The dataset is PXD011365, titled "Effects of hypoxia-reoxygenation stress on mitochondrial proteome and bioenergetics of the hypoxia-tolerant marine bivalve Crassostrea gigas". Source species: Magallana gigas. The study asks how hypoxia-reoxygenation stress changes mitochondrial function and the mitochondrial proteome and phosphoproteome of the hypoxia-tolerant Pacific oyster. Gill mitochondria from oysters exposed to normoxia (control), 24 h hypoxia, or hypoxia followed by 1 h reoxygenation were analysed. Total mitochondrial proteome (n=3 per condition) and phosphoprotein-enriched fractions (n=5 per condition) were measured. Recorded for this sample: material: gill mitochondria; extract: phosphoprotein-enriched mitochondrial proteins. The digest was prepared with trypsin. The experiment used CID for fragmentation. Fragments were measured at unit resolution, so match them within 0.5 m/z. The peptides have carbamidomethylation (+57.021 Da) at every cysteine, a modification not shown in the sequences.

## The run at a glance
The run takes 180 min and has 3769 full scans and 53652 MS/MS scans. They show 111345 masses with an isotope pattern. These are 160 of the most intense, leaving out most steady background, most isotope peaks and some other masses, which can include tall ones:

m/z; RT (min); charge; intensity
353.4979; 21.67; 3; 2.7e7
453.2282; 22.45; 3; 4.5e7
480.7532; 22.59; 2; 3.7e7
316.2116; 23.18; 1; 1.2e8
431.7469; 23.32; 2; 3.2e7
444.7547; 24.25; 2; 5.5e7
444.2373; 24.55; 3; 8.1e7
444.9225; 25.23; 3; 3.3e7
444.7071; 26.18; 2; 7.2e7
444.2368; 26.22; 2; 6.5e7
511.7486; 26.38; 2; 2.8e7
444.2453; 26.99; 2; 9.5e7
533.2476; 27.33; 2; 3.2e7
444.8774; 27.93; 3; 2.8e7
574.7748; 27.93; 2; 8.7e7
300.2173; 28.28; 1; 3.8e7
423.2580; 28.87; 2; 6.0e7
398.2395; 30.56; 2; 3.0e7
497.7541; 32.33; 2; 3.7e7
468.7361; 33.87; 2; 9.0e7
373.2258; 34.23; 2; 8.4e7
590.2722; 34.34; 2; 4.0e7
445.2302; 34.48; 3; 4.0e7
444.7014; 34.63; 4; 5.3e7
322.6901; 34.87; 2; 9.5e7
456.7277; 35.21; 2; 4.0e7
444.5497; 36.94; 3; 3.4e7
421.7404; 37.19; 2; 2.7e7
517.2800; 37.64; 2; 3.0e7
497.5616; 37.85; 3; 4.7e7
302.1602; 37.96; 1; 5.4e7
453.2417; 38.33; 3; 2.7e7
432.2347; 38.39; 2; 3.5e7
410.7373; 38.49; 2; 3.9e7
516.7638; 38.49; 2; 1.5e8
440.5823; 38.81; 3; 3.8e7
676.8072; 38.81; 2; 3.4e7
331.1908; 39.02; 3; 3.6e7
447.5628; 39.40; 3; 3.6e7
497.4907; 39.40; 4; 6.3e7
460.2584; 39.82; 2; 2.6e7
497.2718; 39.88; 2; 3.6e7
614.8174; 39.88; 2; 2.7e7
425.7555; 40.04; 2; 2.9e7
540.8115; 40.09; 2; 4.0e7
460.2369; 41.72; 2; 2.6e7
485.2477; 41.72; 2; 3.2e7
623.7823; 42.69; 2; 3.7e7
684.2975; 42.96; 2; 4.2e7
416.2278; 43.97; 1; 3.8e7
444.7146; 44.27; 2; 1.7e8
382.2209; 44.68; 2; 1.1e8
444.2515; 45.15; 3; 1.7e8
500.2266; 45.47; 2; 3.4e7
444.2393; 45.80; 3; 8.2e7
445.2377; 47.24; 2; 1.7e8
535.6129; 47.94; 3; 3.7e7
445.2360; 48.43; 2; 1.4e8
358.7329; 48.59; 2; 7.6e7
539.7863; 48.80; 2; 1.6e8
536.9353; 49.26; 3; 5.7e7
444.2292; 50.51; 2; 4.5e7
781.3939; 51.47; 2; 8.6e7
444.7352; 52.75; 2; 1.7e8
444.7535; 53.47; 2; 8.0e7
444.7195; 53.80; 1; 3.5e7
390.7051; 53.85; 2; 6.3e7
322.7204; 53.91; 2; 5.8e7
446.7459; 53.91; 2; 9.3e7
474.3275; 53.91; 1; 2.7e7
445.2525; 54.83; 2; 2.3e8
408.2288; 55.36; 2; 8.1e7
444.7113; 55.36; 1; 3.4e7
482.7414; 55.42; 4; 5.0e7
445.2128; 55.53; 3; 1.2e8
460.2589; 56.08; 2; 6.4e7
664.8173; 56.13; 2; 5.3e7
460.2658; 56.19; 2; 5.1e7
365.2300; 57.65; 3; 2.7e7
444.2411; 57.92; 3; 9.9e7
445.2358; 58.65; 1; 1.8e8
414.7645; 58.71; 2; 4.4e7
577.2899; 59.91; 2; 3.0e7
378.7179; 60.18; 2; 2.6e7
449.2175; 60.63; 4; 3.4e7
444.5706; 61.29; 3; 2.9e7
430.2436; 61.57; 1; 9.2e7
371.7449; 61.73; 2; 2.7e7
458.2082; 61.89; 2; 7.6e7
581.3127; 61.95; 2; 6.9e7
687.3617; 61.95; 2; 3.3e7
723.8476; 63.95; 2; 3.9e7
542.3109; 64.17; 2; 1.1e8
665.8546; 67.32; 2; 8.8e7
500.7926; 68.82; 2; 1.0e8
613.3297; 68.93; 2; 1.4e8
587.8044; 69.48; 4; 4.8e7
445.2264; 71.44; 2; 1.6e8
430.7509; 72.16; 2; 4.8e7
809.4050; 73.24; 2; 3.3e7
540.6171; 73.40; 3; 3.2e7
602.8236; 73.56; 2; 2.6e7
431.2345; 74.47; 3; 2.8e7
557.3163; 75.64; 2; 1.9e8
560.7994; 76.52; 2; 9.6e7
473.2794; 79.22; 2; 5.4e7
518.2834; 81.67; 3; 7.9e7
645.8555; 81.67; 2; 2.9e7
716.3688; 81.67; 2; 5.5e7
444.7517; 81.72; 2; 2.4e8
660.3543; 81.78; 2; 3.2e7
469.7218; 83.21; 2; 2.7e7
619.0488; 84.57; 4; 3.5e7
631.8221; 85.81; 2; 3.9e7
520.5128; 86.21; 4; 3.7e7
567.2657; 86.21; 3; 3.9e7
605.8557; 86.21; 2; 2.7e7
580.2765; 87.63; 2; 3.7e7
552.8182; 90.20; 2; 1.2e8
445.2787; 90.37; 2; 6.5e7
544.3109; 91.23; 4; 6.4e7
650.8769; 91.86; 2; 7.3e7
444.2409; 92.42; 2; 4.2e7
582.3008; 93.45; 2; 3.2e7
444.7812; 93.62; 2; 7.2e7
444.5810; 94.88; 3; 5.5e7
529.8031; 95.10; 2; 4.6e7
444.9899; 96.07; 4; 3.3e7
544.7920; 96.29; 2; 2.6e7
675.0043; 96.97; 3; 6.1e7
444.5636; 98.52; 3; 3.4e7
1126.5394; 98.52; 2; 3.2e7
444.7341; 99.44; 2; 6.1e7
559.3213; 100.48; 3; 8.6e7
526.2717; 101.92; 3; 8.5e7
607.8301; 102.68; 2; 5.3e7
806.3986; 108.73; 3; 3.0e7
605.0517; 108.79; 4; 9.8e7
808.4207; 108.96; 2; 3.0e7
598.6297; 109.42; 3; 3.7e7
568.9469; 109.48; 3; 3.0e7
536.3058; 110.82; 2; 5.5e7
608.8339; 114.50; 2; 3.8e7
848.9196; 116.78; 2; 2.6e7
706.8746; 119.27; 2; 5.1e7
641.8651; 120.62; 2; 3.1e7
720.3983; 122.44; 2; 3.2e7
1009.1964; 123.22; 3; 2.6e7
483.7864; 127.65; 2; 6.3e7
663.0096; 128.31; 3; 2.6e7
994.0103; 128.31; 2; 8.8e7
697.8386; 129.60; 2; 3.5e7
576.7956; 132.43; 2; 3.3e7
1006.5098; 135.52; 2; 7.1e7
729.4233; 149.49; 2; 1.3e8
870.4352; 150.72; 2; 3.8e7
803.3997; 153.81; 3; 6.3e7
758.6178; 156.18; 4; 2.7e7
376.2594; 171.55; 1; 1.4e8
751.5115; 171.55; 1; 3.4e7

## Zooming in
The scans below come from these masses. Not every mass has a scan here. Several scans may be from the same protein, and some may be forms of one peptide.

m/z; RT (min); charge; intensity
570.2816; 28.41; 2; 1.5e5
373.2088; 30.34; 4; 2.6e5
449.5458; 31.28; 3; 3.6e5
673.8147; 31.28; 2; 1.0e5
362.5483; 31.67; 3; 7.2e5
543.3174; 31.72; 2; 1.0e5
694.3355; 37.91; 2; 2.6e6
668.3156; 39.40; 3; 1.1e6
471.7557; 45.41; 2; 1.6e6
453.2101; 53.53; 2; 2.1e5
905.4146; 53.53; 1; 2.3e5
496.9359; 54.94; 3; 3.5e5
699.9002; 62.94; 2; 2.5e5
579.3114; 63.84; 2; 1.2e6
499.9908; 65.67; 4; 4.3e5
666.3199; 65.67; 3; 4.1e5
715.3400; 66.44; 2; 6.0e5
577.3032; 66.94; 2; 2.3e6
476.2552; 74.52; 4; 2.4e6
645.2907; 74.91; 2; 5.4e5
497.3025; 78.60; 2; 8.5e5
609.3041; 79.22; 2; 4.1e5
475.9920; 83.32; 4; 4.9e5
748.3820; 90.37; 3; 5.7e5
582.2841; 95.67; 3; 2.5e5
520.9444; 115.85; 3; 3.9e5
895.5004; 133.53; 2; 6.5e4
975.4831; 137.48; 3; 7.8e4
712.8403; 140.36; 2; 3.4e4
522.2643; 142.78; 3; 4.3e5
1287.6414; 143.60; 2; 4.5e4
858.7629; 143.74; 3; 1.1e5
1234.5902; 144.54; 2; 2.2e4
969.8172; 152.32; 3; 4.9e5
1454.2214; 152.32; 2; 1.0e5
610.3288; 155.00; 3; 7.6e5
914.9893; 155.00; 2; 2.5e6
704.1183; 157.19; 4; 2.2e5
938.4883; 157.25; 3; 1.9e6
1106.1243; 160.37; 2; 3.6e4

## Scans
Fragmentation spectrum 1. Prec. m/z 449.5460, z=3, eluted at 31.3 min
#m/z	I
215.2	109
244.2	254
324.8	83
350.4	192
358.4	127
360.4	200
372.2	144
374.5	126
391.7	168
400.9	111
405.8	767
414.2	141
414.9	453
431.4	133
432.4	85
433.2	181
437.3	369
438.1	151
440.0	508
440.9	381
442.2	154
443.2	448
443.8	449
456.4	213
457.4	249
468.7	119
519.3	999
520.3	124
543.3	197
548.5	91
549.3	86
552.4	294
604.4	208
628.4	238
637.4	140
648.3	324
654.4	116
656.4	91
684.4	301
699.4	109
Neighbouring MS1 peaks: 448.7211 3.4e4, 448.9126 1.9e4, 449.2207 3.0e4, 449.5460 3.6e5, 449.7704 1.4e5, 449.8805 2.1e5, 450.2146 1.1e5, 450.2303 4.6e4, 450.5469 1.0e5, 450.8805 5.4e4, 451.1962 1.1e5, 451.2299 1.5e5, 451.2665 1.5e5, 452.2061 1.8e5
Annotation:
- y4, 519.3
- y5 +E, 648.3
- y5++, 324.8
- y6++ +A, 360.4
- b4, 456.4
- b6 +GD, 628.4
- b7 +A, 699.4
- b7++, 350.4
- b8++ +E, 414.9
- b8-H2O++, 405.8
- y2 or b2, 244.2
- b10-H2O++ or y10-H2O++, 543.3
- y10++ or b10++, 552.4
- parent-H2O+++, 443.8
- y4 iso1, 520.3
Peptide matches:
1. KDIVGDAECDPK - 99%
From: Protein sleepless (A0A8W8N454, Magallana gigas)

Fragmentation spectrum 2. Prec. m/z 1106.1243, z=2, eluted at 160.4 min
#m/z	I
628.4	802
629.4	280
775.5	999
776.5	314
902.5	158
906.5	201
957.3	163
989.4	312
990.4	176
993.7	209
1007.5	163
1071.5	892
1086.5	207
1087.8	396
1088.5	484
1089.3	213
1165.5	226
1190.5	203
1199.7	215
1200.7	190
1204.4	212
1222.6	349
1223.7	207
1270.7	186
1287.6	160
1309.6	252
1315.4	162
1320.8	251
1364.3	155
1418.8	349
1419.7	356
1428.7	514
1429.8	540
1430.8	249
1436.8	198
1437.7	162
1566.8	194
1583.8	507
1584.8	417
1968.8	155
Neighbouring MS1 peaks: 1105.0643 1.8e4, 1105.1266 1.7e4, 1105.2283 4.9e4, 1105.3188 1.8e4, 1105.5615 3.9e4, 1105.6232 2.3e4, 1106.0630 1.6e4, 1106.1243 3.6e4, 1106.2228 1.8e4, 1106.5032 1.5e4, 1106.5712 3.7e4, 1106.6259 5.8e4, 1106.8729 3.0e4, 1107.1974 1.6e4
Annotation:
- y8, 957.3
- y9 +E, 1086.5
- y10 +L, 1199.7
- y11 +A, 1270.7
- y13 +GT, 1428.7
- b11-H2O, 993.7
- y10 iso1, 1200.7
- y13 iso1, 1429.8
Peptide matches:
1. VLTIGANLGTALECVLDIIPK picked at isotope +1 - 65%
2. MSGVLSSLVAVRIPDIMPGIR - 5%
3. anything else - 30%
From: Heterogeneous nuclear ribonucleoprotein K (CGI_10019631, K1Q324, Magallana gigas), if the peptide is right

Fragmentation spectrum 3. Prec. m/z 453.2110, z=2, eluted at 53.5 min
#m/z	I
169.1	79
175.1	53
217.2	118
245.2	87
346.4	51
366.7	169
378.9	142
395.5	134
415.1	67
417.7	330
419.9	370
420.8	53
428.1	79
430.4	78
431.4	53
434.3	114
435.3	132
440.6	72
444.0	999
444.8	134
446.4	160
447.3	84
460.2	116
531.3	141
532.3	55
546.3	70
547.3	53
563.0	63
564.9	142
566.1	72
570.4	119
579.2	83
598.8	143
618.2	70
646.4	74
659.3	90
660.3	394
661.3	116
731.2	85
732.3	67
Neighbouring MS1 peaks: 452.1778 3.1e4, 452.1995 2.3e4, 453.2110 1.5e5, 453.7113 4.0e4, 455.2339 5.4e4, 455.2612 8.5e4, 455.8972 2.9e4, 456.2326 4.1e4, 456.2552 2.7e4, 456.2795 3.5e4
Annotation:
- y1 +R, 175.1
- y4 +DGI, 460.2
- y5 +A, 531.3
- y7++ +NS, 366.7
- b4, 446.4
- b7 +DGI, 731.2
- b4-H2O, 428.1
- parent-H2O++, 444.0
- y5 iso1, 532.3
Peptide matches:
1. [Acetyl]-MNSADGIR - 99%
From: CBM20 domain-containing protein (A0A8W8KEV4, Magallana gigas)

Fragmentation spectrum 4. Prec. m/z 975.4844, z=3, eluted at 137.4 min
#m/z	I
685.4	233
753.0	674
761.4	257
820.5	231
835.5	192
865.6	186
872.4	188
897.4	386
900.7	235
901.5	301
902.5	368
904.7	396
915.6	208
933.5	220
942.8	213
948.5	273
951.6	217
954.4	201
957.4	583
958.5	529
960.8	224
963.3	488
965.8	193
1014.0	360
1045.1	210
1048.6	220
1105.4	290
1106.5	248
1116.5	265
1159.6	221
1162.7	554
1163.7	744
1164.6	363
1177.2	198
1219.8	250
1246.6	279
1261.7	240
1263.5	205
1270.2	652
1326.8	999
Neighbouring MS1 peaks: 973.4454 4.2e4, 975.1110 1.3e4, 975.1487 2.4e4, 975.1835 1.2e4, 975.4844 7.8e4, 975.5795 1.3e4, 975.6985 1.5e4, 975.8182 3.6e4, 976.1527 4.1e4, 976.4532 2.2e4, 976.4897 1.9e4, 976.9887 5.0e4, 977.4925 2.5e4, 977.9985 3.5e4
Annotation:
- y7, 835.5
- y15++, 872.4
- y17++ +VS, 965.8
- y18++ +P, 1014.0
- y24++, 1263.5
- b10, 897.4
- b19++, 915.6
- b21++ +QM, 1045.1
- b25++, 1270.2
- b26++ +I, 1326.8
- y8-H2O, 948.5
- y22-H2O++, 1177.2
- b13-H2O, 1162.7
Peptide matches:
1. AEVVGPGSSLPVSLSDNYGQMM[Oxidation]VGFIPR picked at isotope +1 - 55%
2. FCKYASSALQYEDSSTAIDNLTKALK - 5%
3. anything else - 40%
Different peptides fit this precursor.
From: a variant or close relative of Filamin-B (A0A8W8IRX2, Magallana gigas), if the peptide is right

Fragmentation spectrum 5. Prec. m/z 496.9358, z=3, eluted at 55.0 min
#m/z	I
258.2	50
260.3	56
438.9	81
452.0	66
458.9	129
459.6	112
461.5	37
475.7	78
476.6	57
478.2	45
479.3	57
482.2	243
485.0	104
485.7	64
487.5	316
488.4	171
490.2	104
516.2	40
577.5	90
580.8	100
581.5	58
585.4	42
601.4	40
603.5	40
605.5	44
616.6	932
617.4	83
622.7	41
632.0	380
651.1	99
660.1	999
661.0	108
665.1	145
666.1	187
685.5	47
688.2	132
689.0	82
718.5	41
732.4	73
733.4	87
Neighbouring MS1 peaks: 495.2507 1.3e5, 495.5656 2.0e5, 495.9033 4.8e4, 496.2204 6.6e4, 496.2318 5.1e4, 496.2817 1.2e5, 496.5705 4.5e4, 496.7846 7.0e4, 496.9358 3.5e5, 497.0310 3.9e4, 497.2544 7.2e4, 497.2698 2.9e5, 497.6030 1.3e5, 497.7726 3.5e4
Annotation: -
Peptide matches: no reliable match

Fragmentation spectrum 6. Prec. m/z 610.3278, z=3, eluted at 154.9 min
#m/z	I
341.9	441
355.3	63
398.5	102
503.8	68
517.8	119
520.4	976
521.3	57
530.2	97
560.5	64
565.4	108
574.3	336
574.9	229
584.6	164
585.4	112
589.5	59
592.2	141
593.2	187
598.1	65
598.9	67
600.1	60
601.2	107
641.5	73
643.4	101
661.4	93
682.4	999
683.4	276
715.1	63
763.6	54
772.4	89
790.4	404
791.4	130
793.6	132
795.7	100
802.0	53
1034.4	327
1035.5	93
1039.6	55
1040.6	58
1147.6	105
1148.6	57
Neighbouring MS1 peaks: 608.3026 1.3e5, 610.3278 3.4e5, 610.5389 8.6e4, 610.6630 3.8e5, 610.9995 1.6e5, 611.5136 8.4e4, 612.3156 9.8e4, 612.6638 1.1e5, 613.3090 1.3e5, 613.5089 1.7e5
Annotation:
- y5, 585.4
- y6 +P, 682.4
- y6++, 341.9
- y7 +L, 795.7
- y7++, 398.5
- y9 +PF, 1039.6
- y9++, 520.4
- y10++ +E, 584.6
- y11++ +L, 641.5
- y12++ +F, 715.1
- b6, 661.4
- b7 +E, 790.4
- b9 +PF, 1034.4
- b9++, 517.8
- b10 +L, 1147.6
- b10++, 574.3
- b14++, 793.6
- y13-H2O++, 763.6
- b5-H2O, 530.2
- b6-H2O, 643.4
- b10-H2O++, 565.4
- b7-H2O or y13++, 772.4
- y6 iso1, 683.4
- b7 iso1, 791.4
- b9 iso1, 1035.5
- b10 iso1, 1148.6
Peptide matches:
1. EGVDFLEPFLPIEVPK - 99%
From: Small ribosomal subunit protein mS29 (A0A8W8I0Q6, Magallana gigas)

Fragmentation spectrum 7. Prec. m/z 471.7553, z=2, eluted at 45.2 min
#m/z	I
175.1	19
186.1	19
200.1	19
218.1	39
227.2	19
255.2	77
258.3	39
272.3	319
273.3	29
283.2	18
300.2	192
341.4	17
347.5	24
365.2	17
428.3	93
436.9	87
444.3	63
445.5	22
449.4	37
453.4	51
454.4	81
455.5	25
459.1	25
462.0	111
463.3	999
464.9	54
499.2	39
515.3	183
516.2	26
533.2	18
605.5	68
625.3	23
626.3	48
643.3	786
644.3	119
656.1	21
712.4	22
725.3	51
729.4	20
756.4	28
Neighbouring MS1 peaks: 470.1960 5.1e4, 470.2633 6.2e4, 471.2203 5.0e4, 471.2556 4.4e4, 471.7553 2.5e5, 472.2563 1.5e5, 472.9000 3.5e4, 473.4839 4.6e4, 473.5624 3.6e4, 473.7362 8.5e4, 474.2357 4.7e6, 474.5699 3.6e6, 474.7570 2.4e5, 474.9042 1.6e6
Annotation:
- y2 +AK, 218.1
- y4 +PE, 444.3
- y5 +A, 515.3
- y5++, 258.3
- y6 +Q, 643.3
- y7 +I, 756.4
- b2 +WI, 300.2
- b3 +Q, 428.3
- b4 +A, 499.2
- b6 +PE, 725.3
- y2-H2O, 200.1
- y6-H2O, 625.3
- y6-NH3, 626.3
- a2, 272.3
- y5 iso1, 516.2
- y6 iso1, 644.3
Peptide matches:
1. WIQAPEAK - 99%
From: Small ribosomal subunit protein mS29 (A0A8W8I0Q6, Magallana gigas)

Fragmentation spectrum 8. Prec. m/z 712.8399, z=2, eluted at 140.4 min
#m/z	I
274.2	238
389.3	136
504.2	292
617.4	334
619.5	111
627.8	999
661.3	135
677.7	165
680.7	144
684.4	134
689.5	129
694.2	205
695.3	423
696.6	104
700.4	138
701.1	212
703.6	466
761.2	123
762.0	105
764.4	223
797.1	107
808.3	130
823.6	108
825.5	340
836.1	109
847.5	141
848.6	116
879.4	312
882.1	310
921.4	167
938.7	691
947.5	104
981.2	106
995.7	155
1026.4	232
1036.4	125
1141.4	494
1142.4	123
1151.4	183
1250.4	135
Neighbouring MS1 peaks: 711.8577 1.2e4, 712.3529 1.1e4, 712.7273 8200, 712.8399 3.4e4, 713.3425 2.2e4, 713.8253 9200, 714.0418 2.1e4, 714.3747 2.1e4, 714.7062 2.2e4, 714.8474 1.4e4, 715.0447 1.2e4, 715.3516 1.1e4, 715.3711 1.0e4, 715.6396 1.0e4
Annotation:
- y2 +VR, 274.2
- y3 +D, 389.3
- y4 +D, 504.2
- y5 +L, 617.4
- y6 +F, 764.4
- y7 +D, 879.4
- y8 +M[Oxidation], 1026.4
- y9 +D, 1141.4
- y10++ +L, 627.8
- y11++ +L, 684.4
- b6, 661.3
- b7 +F, 808.3
- b8 +L, 921.4
- b9 +D, 1036.4
- b10 +D, 1151.4
- b11 +V, 1250.4
- parent-H2O++, 703.6
- y9 iso1, 1142.4
Peptide matches:
1. GLLDM[Oxidation]DFLDDVR - 99%
From: Signal peptidase complex catalytic subunit SEC11 (CGI_10022282, K1QMT2, Magallana gigas)

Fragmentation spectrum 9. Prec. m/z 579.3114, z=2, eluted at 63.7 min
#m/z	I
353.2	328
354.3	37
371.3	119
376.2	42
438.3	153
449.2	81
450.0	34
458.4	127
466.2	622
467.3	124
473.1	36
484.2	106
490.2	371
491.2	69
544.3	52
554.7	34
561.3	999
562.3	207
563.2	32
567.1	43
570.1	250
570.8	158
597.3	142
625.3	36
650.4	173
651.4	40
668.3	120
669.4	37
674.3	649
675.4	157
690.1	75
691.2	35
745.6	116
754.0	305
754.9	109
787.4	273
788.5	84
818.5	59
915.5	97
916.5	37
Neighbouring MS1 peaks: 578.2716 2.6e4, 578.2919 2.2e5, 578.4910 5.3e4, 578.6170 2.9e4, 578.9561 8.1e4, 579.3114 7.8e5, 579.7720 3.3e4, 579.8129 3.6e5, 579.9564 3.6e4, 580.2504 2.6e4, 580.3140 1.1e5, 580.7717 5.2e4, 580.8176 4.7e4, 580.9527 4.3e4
Annotation:
- y3 +NDK, 376.2
- y4 +N, 490.2
- y5 +A, 561.3
- y6 +L, 674.3
- y7 +I, 787.4
- y8 +Q, 915.5
- y8++, 458.4
- b3 +ELQ, 371.3
- b4 +I, 484.2
- b5 +L, 597.3
- b6 +A, 668.3
- y4-NH3, 473.1
- y5-NH3, 544.3
- b3-H2O, 353.2
- b4-H2O, 466.2
- b6-H2O, 650.4
- y4 iso1, 491.2
- y5 iso1, 562.3
- b6 iso1, 669.4
- y6 iso1, 675.4
- y7 iso1, 788.5
- y8 iso1, 916.5
Peptide matches:
1. ELQILANNDK - 99%
From: Small ribosomal subunit protein mS29 (A0A8W8I0Q6, Magallana gigas)

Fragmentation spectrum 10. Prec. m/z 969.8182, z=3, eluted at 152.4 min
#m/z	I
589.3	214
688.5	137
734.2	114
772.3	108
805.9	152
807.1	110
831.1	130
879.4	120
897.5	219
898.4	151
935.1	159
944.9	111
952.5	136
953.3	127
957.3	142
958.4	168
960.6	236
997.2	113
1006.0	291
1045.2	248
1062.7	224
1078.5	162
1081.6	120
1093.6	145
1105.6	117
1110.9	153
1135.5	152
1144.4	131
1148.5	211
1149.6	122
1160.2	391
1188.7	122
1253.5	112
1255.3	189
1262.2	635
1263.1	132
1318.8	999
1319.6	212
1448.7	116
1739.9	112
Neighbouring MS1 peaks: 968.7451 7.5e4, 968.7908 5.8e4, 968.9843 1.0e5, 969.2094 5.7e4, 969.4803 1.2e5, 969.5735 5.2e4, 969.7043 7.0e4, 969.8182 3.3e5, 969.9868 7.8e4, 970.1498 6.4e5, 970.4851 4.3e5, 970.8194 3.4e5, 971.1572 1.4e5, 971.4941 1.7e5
Annotation:
- y5, 589.3
- y6 +V, 688.5
- y9 +QMM, 1078.5
- y10 +G, 1135.5
- y18++, 1006.0
- y19++ +L, 1062.7
- y24++, 1255.3
- b10, 897.5
- b12 +PV, 1093.6
- b17++, 805.9
- b21++, 1045.2
- b22++ +M, 1110.9
- b23++ +V, 1160.2
- b24++ +G, 1188.7
- b25++ +F, 1262.2
- b26++ +I, 1318.8
- y18-H2O++, 997.2
- b10-H2O, 879.4
- b10 iso1, 898.4
Peptide matches:
1. AEVVGPGSSLPVSLSDNYGQMMVGFIPR - 90%
From: a variant or close relative of Filamin-B (A0A8W8IRX2, Magallana gigas)

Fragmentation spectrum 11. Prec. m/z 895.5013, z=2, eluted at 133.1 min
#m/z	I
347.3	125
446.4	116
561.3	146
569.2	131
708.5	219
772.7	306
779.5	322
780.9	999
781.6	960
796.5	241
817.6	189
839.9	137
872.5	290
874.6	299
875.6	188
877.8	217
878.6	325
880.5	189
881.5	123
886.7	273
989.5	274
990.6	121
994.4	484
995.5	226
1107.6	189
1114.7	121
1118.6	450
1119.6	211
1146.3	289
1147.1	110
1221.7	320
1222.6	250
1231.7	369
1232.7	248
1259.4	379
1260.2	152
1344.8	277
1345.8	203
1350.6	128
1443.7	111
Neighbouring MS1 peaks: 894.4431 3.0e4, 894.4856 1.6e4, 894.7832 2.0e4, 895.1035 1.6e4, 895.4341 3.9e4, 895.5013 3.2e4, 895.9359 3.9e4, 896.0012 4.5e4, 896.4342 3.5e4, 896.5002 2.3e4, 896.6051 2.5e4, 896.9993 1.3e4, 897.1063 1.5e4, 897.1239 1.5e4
Annotation:
- y7, 817.6
- y8 +G, 874.6
- y9 +D, 989.5
- y10 +E, 1118.6
- y11 +I, 1231.7
- y12 +I, 1344.8
- b4, 347.3
- b5 +V, 446.4
- parent-H2O++, 886.7
- y8 iso1, 875.6
- y9 iso1, 990.6
- y10 iso1, 1119.6
- y11 iso1, 1232.7
- y12 iso1, 1345.8
Peptide matches:
1. TGSTVIIEDGPLTFVIK - 99%
From: Pyruvate kinase (A0A8W8ITB4, Magallana gigas)

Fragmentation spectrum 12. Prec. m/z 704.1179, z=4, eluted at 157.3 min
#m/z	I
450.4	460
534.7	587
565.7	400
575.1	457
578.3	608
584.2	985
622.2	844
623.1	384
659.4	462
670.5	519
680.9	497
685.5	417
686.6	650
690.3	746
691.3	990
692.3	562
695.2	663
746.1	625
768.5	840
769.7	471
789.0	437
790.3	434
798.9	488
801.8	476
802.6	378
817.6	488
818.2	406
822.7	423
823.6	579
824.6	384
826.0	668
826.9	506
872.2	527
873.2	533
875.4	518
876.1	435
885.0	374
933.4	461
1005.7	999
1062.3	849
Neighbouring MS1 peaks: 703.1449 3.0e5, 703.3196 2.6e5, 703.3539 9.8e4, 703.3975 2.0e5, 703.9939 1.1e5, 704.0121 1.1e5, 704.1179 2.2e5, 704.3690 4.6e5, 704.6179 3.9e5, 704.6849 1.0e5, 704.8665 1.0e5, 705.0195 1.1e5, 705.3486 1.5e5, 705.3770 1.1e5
Annotation:
- y4, 450.4
- y5 +Q, 578.3
- y6 +L, 691.3
- y8 +EL, 933.4
- b12++, 680.9
- b14++ +NQ, 801.8
- b15++ +F, 875.4
- b17++ +ME, 1005.7
- b18++ +L, 1062.3
- y6 iso1, 692.3
Peptide matches:
1. VQEIHAQQLTLVNQFMELLQSDTK - 90%
From: Small ribosomal subunit protein mS29 (A0A8W8I0Q6, Magallana gigas)

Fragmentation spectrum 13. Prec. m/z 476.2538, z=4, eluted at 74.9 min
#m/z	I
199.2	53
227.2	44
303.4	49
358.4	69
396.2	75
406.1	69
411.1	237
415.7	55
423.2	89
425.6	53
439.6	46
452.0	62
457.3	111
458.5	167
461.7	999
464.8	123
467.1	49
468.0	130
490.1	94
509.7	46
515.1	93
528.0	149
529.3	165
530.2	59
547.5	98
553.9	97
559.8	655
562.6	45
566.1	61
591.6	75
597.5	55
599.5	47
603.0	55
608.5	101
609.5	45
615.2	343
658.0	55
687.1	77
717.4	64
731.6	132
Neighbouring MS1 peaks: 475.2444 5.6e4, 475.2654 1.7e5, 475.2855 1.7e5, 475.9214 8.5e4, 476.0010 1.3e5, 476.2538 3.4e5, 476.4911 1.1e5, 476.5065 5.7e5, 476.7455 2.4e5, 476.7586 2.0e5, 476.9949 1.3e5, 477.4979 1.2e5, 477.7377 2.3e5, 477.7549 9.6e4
Annotation: -
Peptide matches: unassigned

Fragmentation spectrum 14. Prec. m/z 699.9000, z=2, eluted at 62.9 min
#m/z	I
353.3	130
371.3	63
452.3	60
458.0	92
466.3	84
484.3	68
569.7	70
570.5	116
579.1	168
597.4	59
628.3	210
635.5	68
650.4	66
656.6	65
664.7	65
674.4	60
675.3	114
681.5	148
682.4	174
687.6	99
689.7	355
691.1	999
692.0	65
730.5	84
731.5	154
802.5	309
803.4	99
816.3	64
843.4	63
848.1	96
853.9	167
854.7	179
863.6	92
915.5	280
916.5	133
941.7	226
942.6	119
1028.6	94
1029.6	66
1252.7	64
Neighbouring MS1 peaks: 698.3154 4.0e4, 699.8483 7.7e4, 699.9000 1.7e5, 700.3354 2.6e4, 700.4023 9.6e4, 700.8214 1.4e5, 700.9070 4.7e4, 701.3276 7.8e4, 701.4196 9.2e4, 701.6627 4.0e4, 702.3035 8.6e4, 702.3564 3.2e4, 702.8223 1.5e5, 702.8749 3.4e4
Relative to scan 9, the neutral mass is about 241.18 Da heavier. Recurring here: that scan's b4 and b5. Moved by the same mass, divided by the ion's charge: scan 9's y4 to 731.5 (y6 here), y5 to 802.5 (y7 here), y6 to 915.5 (y8 here), y7 to 1028.6 (y9 here), y8++ to 579.1 (y10++ here).
Annotation:
- y6, 731.5
- y7 +A, 802.5
- y8 +L, 915.5
- y9 +I, 1028.6
- y10++ +Q, 579.1
- y11++ +L, 635.5
- b4, 484.3
- b5 +L, 597.4
- b3-H2O, 353.3
- b4-H2O, 466.3
- b6-H2O, 650.4
- parent-H2O++, 691.1
- y7 iso1, 803.4
- y8 iso1, 916.5
- y9 iso1, 1029.6
Peptide matches:
1. ELQILANNDKIK - 99%
From: Small ribosomal subunit protein mS29 (A0A8W8I0Q6, Magallana gigas)

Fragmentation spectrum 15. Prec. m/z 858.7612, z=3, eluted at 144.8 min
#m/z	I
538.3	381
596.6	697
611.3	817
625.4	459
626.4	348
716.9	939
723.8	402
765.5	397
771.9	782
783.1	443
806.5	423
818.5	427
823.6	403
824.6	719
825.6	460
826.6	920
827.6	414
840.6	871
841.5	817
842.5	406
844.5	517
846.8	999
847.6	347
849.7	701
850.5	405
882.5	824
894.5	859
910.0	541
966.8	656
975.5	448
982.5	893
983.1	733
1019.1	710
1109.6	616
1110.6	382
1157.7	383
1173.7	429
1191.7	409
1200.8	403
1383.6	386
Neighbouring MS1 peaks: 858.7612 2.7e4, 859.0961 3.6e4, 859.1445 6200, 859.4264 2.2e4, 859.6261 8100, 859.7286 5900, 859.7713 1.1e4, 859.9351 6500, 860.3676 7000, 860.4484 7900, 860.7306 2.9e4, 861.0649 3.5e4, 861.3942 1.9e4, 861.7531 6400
Annotation:
- y4, 538.3
- y5 +S, 625.4
- y8 +GSI, 882.5
- y11 +PIV, 1191.7
- y18++, 982.5
- b8, 823.6
- b13, 1383.6
- b19++, 975.5
- b20++ +S, 1019.1
- b23++ +SYI, 1200.8
- b6 or b12++, 611.3
Peptide matches:
1. LADDPVPDDPQGYPIVGSISSYIR - 90%
From: CBM20 domain-containing protein (A0A8W8KEV4, Magallana gigas)

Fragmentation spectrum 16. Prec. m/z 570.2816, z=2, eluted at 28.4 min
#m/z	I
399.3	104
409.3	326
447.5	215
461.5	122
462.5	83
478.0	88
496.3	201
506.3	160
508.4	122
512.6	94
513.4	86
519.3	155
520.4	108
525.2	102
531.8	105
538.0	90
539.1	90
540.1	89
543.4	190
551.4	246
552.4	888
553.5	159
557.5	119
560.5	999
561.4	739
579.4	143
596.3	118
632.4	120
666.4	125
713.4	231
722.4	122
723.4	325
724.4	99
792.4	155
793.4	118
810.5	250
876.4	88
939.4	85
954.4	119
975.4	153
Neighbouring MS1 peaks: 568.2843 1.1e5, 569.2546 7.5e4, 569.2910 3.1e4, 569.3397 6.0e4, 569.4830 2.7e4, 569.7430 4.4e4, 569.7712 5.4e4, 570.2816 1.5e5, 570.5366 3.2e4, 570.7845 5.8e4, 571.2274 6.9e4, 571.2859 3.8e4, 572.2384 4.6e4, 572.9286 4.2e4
Annotation:
- y3 +YVK, 409.3
- y4 +V, 508.4
- y5 +A, 579.4
- y6 +S, 666.4
- y7 +G, 723.4
- y8 +S, 810.5
- y9 +E, 939.4
- b7, 632.4
- b4-H2O, 399.3
- b8-H2O, 713.4
- b9-H2O, 876.4
- b10-H2O, 975.4
- y7 iso1, 724.4
Peptide matches:
1. EAESGSAVYVK - 99%
From: COR domain-containing protein (A0A8W8NYD4, Magallana gigas)

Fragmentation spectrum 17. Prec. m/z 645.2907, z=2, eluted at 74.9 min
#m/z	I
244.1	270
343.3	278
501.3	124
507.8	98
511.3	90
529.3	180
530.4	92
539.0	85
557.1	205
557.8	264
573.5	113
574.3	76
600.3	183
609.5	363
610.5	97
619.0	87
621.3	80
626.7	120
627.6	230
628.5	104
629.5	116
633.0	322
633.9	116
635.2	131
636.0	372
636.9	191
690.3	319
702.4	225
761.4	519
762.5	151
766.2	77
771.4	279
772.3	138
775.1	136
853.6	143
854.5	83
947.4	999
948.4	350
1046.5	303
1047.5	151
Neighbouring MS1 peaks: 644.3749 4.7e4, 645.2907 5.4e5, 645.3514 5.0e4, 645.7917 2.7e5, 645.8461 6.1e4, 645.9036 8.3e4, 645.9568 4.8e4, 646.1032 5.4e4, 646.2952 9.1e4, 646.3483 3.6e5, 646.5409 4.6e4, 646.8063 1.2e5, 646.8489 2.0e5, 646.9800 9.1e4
Annotation:
- y6, 690.3
- y7 +A, 761.4
- y8 +W, 947.4
- y9 +V, 1046.5
- b2 +DQ, 244.1
- b3 +V, 343.3
- b4 +W, 529.3
- b5 +A, 600.3
- b4-H2O, 511.3
- a4, 501.3
- parent-H2O++, 636.0
- y7 iso1, 762.5
- y8 iso1, 948.4
- y9 iso1, 1047.5
Peptide matches:
1. DQVWADDVDAR - 90%
From: Pyruvate kinase (A0A8W8ITB4, Magallana gigas)

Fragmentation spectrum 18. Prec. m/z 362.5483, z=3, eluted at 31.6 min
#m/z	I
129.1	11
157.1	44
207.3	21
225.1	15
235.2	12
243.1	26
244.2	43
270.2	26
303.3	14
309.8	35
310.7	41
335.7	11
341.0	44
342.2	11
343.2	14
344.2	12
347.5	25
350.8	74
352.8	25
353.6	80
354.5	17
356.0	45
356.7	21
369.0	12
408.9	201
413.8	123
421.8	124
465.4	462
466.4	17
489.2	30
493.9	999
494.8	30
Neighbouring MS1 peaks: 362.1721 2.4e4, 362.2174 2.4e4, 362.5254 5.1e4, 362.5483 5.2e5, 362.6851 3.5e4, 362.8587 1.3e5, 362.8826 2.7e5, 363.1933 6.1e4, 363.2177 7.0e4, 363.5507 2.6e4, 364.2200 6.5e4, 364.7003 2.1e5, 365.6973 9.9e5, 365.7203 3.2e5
Annotation:
- y5++, 309.8
- y7++ +VV, 408.9
- y8++ +L, 465.4
- y9++ +G, 493.9
- b3 +VGL, 270.2
Peptide matches:
1. VGLVVGEEKR - 99%
From: Filamin-B (A0A8W8IRX2, Magallana gigas)

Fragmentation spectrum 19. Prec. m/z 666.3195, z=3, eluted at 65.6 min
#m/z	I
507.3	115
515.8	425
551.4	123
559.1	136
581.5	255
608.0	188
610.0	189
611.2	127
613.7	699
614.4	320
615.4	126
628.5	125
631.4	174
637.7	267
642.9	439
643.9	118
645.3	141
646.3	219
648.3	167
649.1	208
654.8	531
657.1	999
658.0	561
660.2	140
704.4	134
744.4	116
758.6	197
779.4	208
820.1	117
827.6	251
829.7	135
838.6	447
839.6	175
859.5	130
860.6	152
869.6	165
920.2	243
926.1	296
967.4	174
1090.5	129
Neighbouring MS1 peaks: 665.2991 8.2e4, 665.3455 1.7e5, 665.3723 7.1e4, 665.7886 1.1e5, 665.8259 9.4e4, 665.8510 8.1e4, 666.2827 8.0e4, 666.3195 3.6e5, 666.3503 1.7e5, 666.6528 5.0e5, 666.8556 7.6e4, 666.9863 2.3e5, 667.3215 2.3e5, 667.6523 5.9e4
Annotation:
- y7, 779.4
- y9++ +NH, 515.8
- y11++ +KD, 637.7
- y13++ +EL, 758.6
- y14++ +C, 838.6
- y15++ +Y, 920.2
- y15+++, 613.7
- y16+++ +S, 642.9
- b5, 611.2
- b8 +LKD, 967.4
- b10++ +NH, 610.0
- b14++, 820.1
- b15++ +V, 869.6
- b16++ +L, 926.1
- y6-H2O, 646.3
- b15-H2O++, 860.6
Peptide matches:
1. ASYCELKDNHDGTFVLK - 99%
From: Filamin-B (A0A8W8IRX2, Magallana gigas)

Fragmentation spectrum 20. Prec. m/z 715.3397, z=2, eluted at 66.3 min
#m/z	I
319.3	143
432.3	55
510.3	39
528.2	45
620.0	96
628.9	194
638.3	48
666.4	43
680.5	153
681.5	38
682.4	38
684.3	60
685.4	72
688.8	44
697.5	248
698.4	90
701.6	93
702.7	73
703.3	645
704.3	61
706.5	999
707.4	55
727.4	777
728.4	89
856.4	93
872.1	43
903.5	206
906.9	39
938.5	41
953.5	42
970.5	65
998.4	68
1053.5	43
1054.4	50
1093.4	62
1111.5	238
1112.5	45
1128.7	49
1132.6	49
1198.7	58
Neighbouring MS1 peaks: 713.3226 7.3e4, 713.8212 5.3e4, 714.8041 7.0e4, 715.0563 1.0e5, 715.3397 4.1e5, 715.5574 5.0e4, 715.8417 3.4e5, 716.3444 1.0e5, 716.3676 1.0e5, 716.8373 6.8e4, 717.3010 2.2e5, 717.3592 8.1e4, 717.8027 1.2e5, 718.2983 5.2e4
Annotation:
- y3 +SGR, 319.3
- y7, 727.4
- y8 +E, 856.4
- y11 +GTN, 1128.7
- y12++ +Q, 628.9
- b6, 703.3
- b9 +PPT, 998.4
- b10 +I, 1111.5
- b11 +S, 1198.7
- y9-NH3, 953.5
- y10-H2O, 1053.5
- y12-H2O++, 620.0
- b6-H2O, 685.4
- b10-H2O, 1093.4
- parent-H2O++, 706.5
- b6 iso1, 704.3
- y7 iso1, 728.4
- b10 iso1, 1112.5
Peptide matches:
1. [Acetyl]-MQGTNEPPTISGR - 99%
From: Uncharacterized protein (A0A8W8HLD2, Magallana gigas)

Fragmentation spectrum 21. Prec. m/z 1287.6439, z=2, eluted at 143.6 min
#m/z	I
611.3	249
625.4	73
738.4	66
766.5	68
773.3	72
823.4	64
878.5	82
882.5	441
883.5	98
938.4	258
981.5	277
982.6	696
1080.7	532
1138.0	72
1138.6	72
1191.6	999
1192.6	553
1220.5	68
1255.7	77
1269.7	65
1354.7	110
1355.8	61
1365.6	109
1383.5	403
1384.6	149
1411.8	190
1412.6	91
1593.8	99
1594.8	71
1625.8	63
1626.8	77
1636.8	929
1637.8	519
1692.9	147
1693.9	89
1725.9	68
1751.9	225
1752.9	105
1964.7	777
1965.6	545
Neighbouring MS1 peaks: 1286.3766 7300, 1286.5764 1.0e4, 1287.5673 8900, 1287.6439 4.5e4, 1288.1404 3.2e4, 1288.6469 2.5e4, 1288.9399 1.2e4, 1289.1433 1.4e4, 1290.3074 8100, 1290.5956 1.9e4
The same neutral mass as scan 15, at another charge. The peaks in common include scan 15's b8, b13, y5, y8, y11 and y18++.
Annotation:
- y5, 625.4
- y6 +I, 738.4
- y8 +GS, 882.5
- y9 +V, 981.5
- y11 +PI, 1191.6
- y12 +Y, 1354.7
- y13 +G, 1411.8
- y15 +PQ, 1636.8
- y16 +D, 1751.9
- y18++ +PD, 982.6
- y20++ +PV, 1080.7
- y21++ +D, 1138.6
- b6, 611.3
- b8 +PD, 823.4
- b9 +D, 938.4
- b12 +PQG, 1220.5
- b13 +Y, 1383.5
- b15 +PI, 1593.8
- b16 +V, 1692.9
- b13-H2O, 1365.6
- y8 iso1, 883.5
- y11 iso1, 1192.6
- y12 iso1, 1355.8
- b13 iso1, 1384.6
- y13 iso1, 1412.6
- b15 iso1, 1594.8
- y15 iso1, 1637.8
- b16 iso1, 1693.9
- y16 iso1, 1752.9
Peptide matches:
1. LADDPVPDDPQGYPIVGSISSYIR - 99%
From: CBM20 domain-containing protein (A0A8W8KEV4, Magallana gigas)

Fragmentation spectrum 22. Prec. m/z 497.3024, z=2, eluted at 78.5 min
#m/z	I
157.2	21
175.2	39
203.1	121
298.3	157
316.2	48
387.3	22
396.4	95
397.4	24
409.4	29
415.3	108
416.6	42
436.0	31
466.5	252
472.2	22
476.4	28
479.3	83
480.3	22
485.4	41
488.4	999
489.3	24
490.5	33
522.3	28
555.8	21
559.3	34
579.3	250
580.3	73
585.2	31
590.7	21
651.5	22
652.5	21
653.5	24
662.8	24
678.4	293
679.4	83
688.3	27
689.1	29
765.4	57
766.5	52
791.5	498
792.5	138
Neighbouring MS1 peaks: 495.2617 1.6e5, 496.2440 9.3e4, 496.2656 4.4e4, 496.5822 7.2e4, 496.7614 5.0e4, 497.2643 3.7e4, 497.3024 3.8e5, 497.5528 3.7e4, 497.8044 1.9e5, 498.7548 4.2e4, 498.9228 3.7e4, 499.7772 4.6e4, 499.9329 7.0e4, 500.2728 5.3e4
Annotation:
- y3 +VYK, 409.4
- y4 +L, 522.3
- y5 +G, 579.3
- y6 +V, 678.4
- y7 +I, 791.5
- y7++, 396.4
- b2 +TT, 203.1
- b3 +I, 316.2
- b4 +V, 415.3
- b5 +G, 472.2
- b3-H2O, 298.3
- a2, 175.2
- parent-H2O++, 488.4
- y5 iso1, 580.3
- y6 iso1, 679.4
- y7 iso1, 792.5
Peptide matches:
1. TTIVGLVYK - 99%
From: Proteasome subunit beta (CGI_10011558, K1PVF6, Magallana gigas)

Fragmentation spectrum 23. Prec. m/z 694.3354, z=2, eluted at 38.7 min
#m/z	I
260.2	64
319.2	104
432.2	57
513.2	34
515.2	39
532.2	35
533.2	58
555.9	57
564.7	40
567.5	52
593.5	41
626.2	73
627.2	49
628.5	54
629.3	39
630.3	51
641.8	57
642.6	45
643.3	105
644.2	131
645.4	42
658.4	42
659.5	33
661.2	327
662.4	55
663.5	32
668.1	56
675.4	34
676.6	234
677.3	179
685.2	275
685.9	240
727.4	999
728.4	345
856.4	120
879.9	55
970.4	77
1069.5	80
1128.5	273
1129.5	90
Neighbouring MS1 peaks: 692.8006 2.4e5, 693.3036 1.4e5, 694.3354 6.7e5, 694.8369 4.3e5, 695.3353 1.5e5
Compared with scan 20, this peptide measures about 42.01 Da lighter. Recurring here: that scan's y3, y7, y8 and y11. Shifted by that mass: that scan's b6 to 661.2, b10 to 1069.5.
Annotation:
- y3 +SGR, 319.2
- y4 +I, 432.2
- y5 +T, 533.2
- y6 +P, 630.3
- y7 +P, 727.4
- y8 +E, 856.4
- y9 +N, 970.4
- y11 +GT, 1128.5
- y11++, 564.7
- b2 +MQ, 260.2
- b5 +GTN, 532.2
- b6 +E, 661.2
- b10, 1069.5
- b5-NH3, 515.2
- b6-H2O, 643.3
- b6-NH3, 644.2
- parent-H2O++, 685.2
- b6-NH3 iso1, 645.4
- b6 iso1, 662.4
- y7 iso1, 728.4
- y11 iso1, 1129.5
Peptide matches:
1. MQGTNEPPTISGR - 99%
From: Uncharacterized protein (A0A8W8HLD2, Magallana gigas)

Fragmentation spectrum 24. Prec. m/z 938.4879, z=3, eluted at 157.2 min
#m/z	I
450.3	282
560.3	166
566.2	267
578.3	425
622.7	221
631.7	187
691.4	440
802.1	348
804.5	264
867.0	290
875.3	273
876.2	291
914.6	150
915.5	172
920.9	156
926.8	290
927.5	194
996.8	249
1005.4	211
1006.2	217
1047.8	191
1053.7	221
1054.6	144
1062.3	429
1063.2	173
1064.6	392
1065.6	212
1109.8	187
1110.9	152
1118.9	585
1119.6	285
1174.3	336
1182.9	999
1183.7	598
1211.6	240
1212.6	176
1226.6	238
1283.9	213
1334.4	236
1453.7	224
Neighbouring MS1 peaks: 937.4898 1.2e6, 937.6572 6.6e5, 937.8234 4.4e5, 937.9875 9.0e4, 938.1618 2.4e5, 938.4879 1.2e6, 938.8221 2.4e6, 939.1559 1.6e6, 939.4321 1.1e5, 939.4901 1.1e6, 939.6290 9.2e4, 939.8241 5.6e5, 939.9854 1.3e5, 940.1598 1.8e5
Same neutral mass as scan 12, in a different charge state and at about the same time. Recurring here: that scan's b14++, b17++, b18++, y4, y5 and y6.
Annotation:
- y4, 450.3
- y5 +Q, 578.3
- y6 +L, 691.4
- y7 +L, 804.5
- y9 +ME, 1064.6
- y10 +F, 1211.6
- y12 +NQ, 1453.7
- b11++, 631.7
- b14++ +VNQ, 802.1
- b17++ +FME, 1005.4
- b18++ +L, 1062.3
- b19++ +L, 1118.9
- b20++ +Q, 1182.9
- b21++ +S, 1226.6
- b22++ +D, 1283.9
- b23++ +T, 1334.4
- y5-H2O, 560.3
- y8-H2O, 915.5
- b17-H2O++, 996.8
- b19-H2O++, 1109.8
- y9 iso1, 1065.6
- y10 iso1, 1212.6
Peptide matches:
1. VQEIHAQQLTLVNQFMELLQSDTK - 99%
From: Small ribosomal subunit protein mS29 (A0A8W8I0Q6, Magallana gigas)

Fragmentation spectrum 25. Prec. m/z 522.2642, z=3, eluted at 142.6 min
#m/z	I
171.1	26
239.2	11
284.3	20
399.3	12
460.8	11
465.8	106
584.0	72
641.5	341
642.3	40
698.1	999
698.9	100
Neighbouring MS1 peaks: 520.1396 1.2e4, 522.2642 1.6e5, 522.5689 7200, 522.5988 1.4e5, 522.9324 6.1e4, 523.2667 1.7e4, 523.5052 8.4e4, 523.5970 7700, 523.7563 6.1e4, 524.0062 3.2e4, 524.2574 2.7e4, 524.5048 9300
Annotation:
- y9++, 584.0
- y10++ +D, 641.5
- y11++ +L, 698.1
- y11+++, 465.8
- b2 +GL, 171.1
- b3 +L, 284.3
- b4 +D, 399.3
Peptide matches:
1. GLLDMDFLDDVRR - 90%
From: Signal peptidase complex catalytic subunit SEC11 (CGI_10022282, K1QMT2, Magallana gigas)

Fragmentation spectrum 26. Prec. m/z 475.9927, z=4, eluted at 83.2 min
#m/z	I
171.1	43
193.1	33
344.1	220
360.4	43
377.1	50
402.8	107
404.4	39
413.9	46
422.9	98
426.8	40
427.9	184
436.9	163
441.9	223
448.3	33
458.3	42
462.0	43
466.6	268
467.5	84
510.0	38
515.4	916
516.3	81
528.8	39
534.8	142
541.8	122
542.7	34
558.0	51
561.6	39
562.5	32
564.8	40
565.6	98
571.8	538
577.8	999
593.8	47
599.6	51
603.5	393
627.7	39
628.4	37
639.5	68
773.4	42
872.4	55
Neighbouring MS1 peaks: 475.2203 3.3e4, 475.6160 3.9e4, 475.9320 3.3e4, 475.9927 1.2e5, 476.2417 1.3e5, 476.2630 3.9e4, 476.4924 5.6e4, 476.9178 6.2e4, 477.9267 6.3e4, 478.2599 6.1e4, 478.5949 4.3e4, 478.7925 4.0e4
Annotation:
- y7++, 441.9
- y8++ +F, 515.4
- y8+++, 344.1
- y9++ +V, 564.8
- y13+++, 534.8
- y14+++ +E, 577.8
- b2 +GL, 171.1
- b7, 773.4
- b8 +V, 872.4
- b8++, 436.9
- y14-H2O+++, 571.8
- b8-H2O++, 427.9
Peptide matches:
1. GLEDKETVFYVEMGKR - 90%
From: Filamin-B (A0A8W8IRX2, Magallana gigas)

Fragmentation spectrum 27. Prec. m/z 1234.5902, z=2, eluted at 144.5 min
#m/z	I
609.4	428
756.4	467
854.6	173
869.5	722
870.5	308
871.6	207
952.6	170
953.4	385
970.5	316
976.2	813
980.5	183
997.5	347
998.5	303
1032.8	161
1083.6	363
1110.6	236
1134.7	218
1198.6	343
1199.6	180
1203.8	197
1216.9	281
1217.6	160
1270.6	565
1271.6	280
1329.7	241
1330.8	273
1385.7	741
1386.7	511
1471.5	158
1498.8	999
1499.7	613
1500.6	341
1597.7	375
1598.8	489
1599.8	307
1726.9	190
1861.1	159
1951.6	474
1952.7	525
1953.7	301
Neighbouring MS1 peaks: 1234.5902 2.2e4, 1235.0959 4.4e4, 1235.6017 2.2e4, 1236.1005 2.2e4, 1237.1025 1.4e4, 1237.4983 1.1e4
Annotation:
- y5, 609.4
- y6 +F, 756.4
- y7 +L, 869.5
- y8 +Q, 997.5
- y9 +L, 1110.6
- y10 +C, 1270.6
- y11 +D, 1385.7
- y12 +L, 1498.8
- y13 +V, 1597.7
- y16++ +PQQ, 976.2
- b9, 970.5
- b11 +LD, 1198.6
- y8-NH3, 980.5
- b9-H2O, 952.6
- b9-NH3, 953.4
- y14-H2O++ or b8-NH3, 854.6
- b10 or y18++, 1083.6
- y7 iso1, 870.5
- b11 iso1, 1199.6
- y10 iso1, 1271.6
- y11 iso1, 1386.7
- y12 iso1, 1499.7
Peptide matches:
1. NSTTNPQQVLDCLQLFNSFNK - 90%
From: Uncharacterized protein (A0A8W8K214, Magallana gigas)

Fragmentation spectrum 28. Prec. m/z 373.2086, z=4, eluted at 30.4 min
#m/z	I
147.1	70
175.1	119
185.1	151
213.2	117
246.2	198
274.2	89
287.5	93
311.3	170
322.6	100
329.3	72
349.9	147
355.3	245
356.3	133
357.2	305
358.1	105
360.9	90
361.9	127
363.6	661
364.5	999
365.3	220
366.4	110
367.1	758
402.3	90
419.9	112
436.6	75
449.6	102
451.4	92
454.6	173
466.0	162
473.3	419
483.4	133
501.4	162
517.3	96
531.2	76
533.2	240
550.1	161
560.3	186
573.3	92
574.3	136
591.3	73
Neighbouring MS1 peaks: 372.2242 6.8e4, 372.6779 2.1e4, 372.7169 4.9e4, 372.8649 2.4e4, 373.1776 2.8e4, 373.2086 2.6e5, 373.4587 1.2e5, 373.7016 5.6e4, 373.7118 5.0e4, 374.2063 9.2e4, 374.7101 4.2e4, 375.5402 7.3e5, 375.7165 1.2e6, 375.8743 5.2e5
Annotation: -
Peptide matches: no peptide assigned

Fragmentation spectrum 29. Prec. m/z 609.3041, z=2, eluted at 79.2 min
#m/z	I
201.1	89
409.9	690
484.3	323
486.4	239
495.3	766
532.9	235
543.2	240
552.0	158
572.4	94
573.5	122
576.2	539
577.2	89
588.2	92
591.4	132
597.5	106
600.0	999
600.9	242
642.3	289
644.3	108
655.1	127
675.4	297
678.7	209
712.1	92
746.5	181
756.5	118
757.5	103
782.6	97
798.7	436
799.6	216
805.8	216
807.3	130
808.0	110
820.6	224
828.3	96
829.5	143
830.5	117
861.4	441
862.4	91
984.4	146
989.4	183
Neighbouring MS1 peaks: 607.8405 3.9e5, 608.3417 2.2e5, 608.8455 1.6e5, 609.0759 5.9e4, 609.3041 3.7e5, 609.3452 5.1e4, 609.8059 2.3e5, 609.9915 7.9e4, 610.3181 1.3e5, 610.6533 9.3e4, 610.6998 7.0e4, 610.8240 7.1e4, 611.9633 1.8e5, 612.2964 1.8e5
Annotation:
- y5, 576.2
- y6 +V, 675.4
- y7 +A, 746.5
- y8 +D, 861.4
- y9 +Q, 989.4
- y9++, 495.3
- y10++ +I, 552.0
- b5, 543.2
- b6 +V, 642.3
- b9 +NEV, 984.4
- a2, 201.1
- parent-H2O++, 600.0
- y5 iso1, 577.2
- y8 iso1, 862.4
Peptide matches:
1. DIQDAVNEVSK - 99%
From: Protein tweety homolog (A0A8W8MD49, Magallana gigas)

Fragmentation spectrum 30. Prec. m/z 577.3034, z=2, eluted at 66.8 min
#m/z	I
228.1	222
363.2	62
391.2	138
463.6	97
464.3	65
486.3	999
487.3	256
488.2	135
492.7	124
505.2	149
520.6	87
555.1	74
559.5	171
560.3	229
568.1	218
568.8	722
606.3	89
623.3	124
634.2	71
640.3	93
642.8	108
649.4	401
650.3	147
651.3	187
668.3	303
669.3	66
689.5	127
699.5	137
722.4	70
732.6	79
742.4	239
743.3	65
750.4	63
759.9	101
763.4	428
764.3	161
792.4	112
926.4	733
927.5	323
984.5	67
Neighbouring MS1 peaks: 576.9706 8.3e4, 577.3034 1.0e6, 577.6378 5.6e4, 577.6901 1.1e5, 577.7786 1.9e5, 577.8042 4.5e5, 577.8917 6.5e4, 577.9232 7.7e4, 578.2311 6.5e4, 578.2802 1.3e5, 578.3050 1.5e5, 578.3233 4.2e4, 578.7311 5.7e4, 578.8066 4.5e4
Annotation:
- y4, 486.3
- y5 +Y, 649.4
- y6 +N, 763.4
- y7 +Y, 926.4
- y7++, 463.6
- b2 +LN, 228.1
- b3 +Y, 391.2
- b4 +N, 505.2
- b5 +Y, 668.3
- b5-NH3, 651.3
- a3, 363.2
- a5, 640.3
- parent-H2O++, 568.1
- y4 iso1, 487.3
- y5 iso1, 650.3
- b5 iso1, 669.3
- y6 iso1, 764.3
- y7 iso1, 927.5
Peptide matches:
1. LNYNYPLTR - 99%
From: Small ribosomal subunit protein mS29 (A0A8W8I0Q6, Magallana gigas)

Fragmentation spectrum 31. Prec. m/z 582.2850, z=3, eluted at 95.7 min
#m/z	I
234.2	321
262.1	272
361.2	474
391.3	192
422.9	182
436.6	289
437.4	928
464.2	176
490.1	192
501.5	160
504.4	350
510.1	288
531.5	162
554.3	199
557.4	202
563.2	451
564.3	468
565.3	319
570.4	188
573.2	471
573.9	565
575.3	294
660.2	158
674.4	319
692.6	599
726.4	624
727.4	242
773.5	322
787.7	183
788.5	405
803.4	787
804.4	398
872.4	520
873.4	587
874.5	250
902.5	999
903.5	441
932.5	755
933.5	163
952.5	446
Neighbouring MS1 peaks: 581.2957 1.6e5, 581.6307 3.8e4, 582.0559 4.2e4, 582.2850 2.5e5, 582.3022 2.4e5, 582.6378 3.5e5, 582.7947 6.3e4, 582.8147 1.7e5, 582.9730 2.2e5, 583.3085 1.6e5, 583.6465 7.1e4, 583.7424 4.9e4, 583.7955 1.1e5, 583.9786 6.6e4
Compared with scan 26, this peptide measures about 156.11 Da lighter. Recurring here: that scan's b7 and b8. Moved by the same mass, divided by the ion's charge: scan 26's y8++ to 437.4 (y7++ here).
Annotation:
- y4, 464.2
- y5 +V, 563.2
- y6 +Y, 726.4
- y7 +F, 873.4
- y7++, 437.4
- y13++, 787.7
- b7, 773.5
- b8 +V, 872.4
- b9++ +F, 510.1
- b9-H2O++, 501.5
- y6 iso1, 727.4
- y7 iso1, 874.5
Peptide matches:
1. GLEDKETVFYVEMGK - 90%
From: Filamin-B (A0A8W8IRX2, Magallana gigas)

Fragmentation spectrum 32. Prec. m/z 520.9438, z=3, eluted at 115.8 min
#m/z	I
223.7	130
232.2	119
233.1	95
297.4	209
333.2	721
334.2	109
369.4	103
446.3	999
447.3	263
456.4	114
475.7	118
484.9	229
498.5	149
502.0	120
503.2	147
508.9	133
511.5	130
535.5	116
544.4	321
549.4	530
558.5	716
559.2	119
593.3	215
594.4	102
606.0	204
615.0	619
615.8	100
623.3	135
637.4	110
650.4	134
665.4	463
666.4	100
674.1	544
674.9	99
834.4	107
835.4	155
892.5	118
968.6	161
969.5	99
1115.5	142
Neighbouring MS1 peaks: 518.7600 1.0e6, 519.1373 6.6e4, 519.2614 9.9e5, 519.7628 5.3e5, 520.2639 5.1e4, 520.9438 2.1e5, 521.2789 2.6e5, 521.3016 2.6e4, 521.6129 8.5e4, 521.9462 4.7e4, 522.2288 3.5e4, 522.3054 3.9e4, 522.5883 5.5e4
Annotation: -
Peptide matches: unknown

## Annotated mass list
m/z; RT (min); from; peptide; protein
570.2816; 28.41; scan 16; EAESGSAVYVK; COR domain-containing protein (A0A8W8NYD4)
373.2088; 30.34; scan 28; unknown; -
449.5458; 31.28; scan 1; KDIVGDAECDPK; Protein sleepless (A0A8W8N454)
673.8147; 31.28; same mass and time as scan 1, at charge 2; KDIVGDAECDPK; Protein sleepless (A0A8W8N454)
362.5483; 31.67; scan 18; VGLVVGEEKR; Filamin-B (A0A8W8IRX2)
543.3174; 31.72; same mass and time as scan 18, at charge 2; VGLVVGEEKR; Filamin-B (A0A8W8IRX2)
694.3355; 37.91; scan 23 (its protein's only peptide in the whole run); MQGTNEPPTISGR; Uncharacterized protein (A0A8W8HLD2) (rests on one peptide)
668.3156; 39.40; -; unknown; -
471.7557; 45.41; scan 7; WIQAPEAK; Small ribosomal subunit protein mS29 (A0A8W8I0Q6)
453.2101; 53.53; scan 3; [Acetyl]-MNSADGIR; CBM20 domain-containing protein (A0A8W8KEV4)
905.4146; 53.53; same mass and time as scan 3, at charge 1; [Acetyl]-MNSADGIR; CBM20 domain-containing protein (A0A8W8KEV4)
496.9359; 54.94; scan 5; unknown; -
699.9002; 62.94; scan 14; ELQILANNDKIK; Small ribosomal subunit protein mS29 (A0A8W8I0Q6)
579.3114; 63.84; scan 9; ELQILANNDK; Small ribosomal subunit protein mS29 (A0A8W8I0Q6)
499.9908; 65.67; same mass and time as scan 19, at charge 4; ASYCELKDNHDGTFVLK; Filamin-B (A0A8W8IRX2)
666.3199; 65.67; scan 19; ASYCELKDNHDGTFVLK; Filamin-B (A0A8W8IRX2)
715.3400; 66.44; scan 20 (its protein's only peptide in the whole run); [Acetyl]-MQGTNEPPTISGR; Uncharacterized protein (A0A8W8HLD2) (rests on one peptide)
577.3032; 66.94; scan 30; LNYNYPLTR; Small ribosomal subunit protein mS29 (A0A8W8I0Q6)
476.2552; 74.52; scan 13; unknown; -
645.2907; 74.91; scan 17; DQVWADDVDAR; Pyruvate kinase (A0A8W8ITB4)
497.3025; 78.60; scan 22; TTIVGLVYK; Proteasome subunit beta (K1PVF6)
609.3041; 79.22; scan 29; DIQDAVNEVSK; Protein tweety homolog (A0A8W8MD49)
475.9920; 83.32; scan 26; GLEDKETVFYVEMGKR; Filamin-B (A0A8W8IRX2)
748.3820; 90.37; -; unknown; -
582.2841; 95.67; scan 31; GLEDKETVFYVEMGK; Filamin-B (A0A8W8IRX2)
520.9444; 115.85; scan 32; unknown; -
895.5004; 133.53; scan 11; TGSTVIIEDGPLTFVIK; Pyruvate kinase (A0A8W8ITB4)
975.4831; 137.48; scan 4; AEVVGPGSSLPVSLSDNYGQMM[Oxidation]VGFIPR picked at isotope +1 (uncertain); a variant or close relative of Filamin-B (A0A8W8IRX2), if the peptide is right
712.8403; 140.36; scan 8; GLLDM[Oxidation]DFLDDVR; Signal peptidase complex catalytic subunit SEC11 (K1QMT2)
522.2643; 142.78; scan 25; GLLDMDFLDDVRR; Signal peptidase complex catalytic subunit SEC11 (K1QMT2)
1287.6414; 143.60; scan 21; LADDPVPDDPQGYPIVGSISSYIR; CBM20 domain-containing protein (A0A8W8KEV4)
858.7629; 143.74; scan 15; LADDPVPDDPQGYPIVGSISSYIR; CBM20 domain-containing protein (A0A8W8KEV4)
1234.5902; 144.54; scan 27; NSTTNPQQVLDCLQLFNSFNK; Uncharacterized protein (A0A8W8K214)
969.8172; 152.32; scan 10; AEVVGPGSSLPVSLSDNYGQMMVGFIPR; a variant or close relative of Filamin-B (A0A8W8IRX2)
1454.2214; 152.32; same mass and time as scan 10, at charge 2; AEVVGPGSSLPVSLSDNYGQMMVGFIPR; a variant or close relative of Filamin-B (A0A8W8IRX2)
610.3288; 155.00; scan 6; EGVDFLEPFLPIEVPK; Small ribosomal subunit protein mS29 (A0A8W8I0Q6)
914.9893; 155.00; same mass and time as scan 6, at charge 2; EGVDFLEPFLPIEVPK; Small ribosomal subunit protein mS29 (A0A8W8I0Q6)
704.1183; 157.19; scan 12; VQEIHAQQLTLVNQFMELLQSDTK; Small ribosomal subunit protein mS29 (A0A8W8I0Q6)
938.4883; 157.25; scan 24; VQEIHAQQLTLVNQFMELLQSDTK; Small ribosomal subunit protein mS29 (A0A8W8I0Q6)
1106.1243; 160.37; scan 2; VLTIGANLGTALECVLDIIPK picked at isotope +1 (uncertain); Heterogeneous nuclear ribonucleoprotein K (K1Q324), if the peptide is right

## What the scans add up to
- Scans 3, 15 and 21: 2 peptides of CBM20 domain-containing protein (A0A8W8KEV4, Magallana gigas). These scans cover residues 1-8 and 133-156 of its 194 residues.
- Scans 6, 7, 9, 12, 14, 24 and 30: 6 peptides of Small ribosomal subunit protein mS29 (A0A8W8I0Q6, Magallana gigas). These scans cover residues 106-114, 237-248, 270-293, 323-338 and 356-363 of its 389 residues.
- Scans 8 and 25: 2 peptides of Signal peptidase complex catalytic subunit SEC11 (CGI_10022282, K1QMT2, Magallana gigas). These scans cover residues 44-56 of its 223 residues.
- Scans 10, 18, 19, 26 and 31: 5 peptides of Filamin-B (A0A8W8IRX2, Magallana gigas) or of its close relatives. Scan 4 may belong here too.
- Scans 11 and 17: 2 peptides of Pyruvate kinase (A0A8W8ITB4, Magallana gigas). These scans cover residues 153-169 and 461-471 of its 536 residues.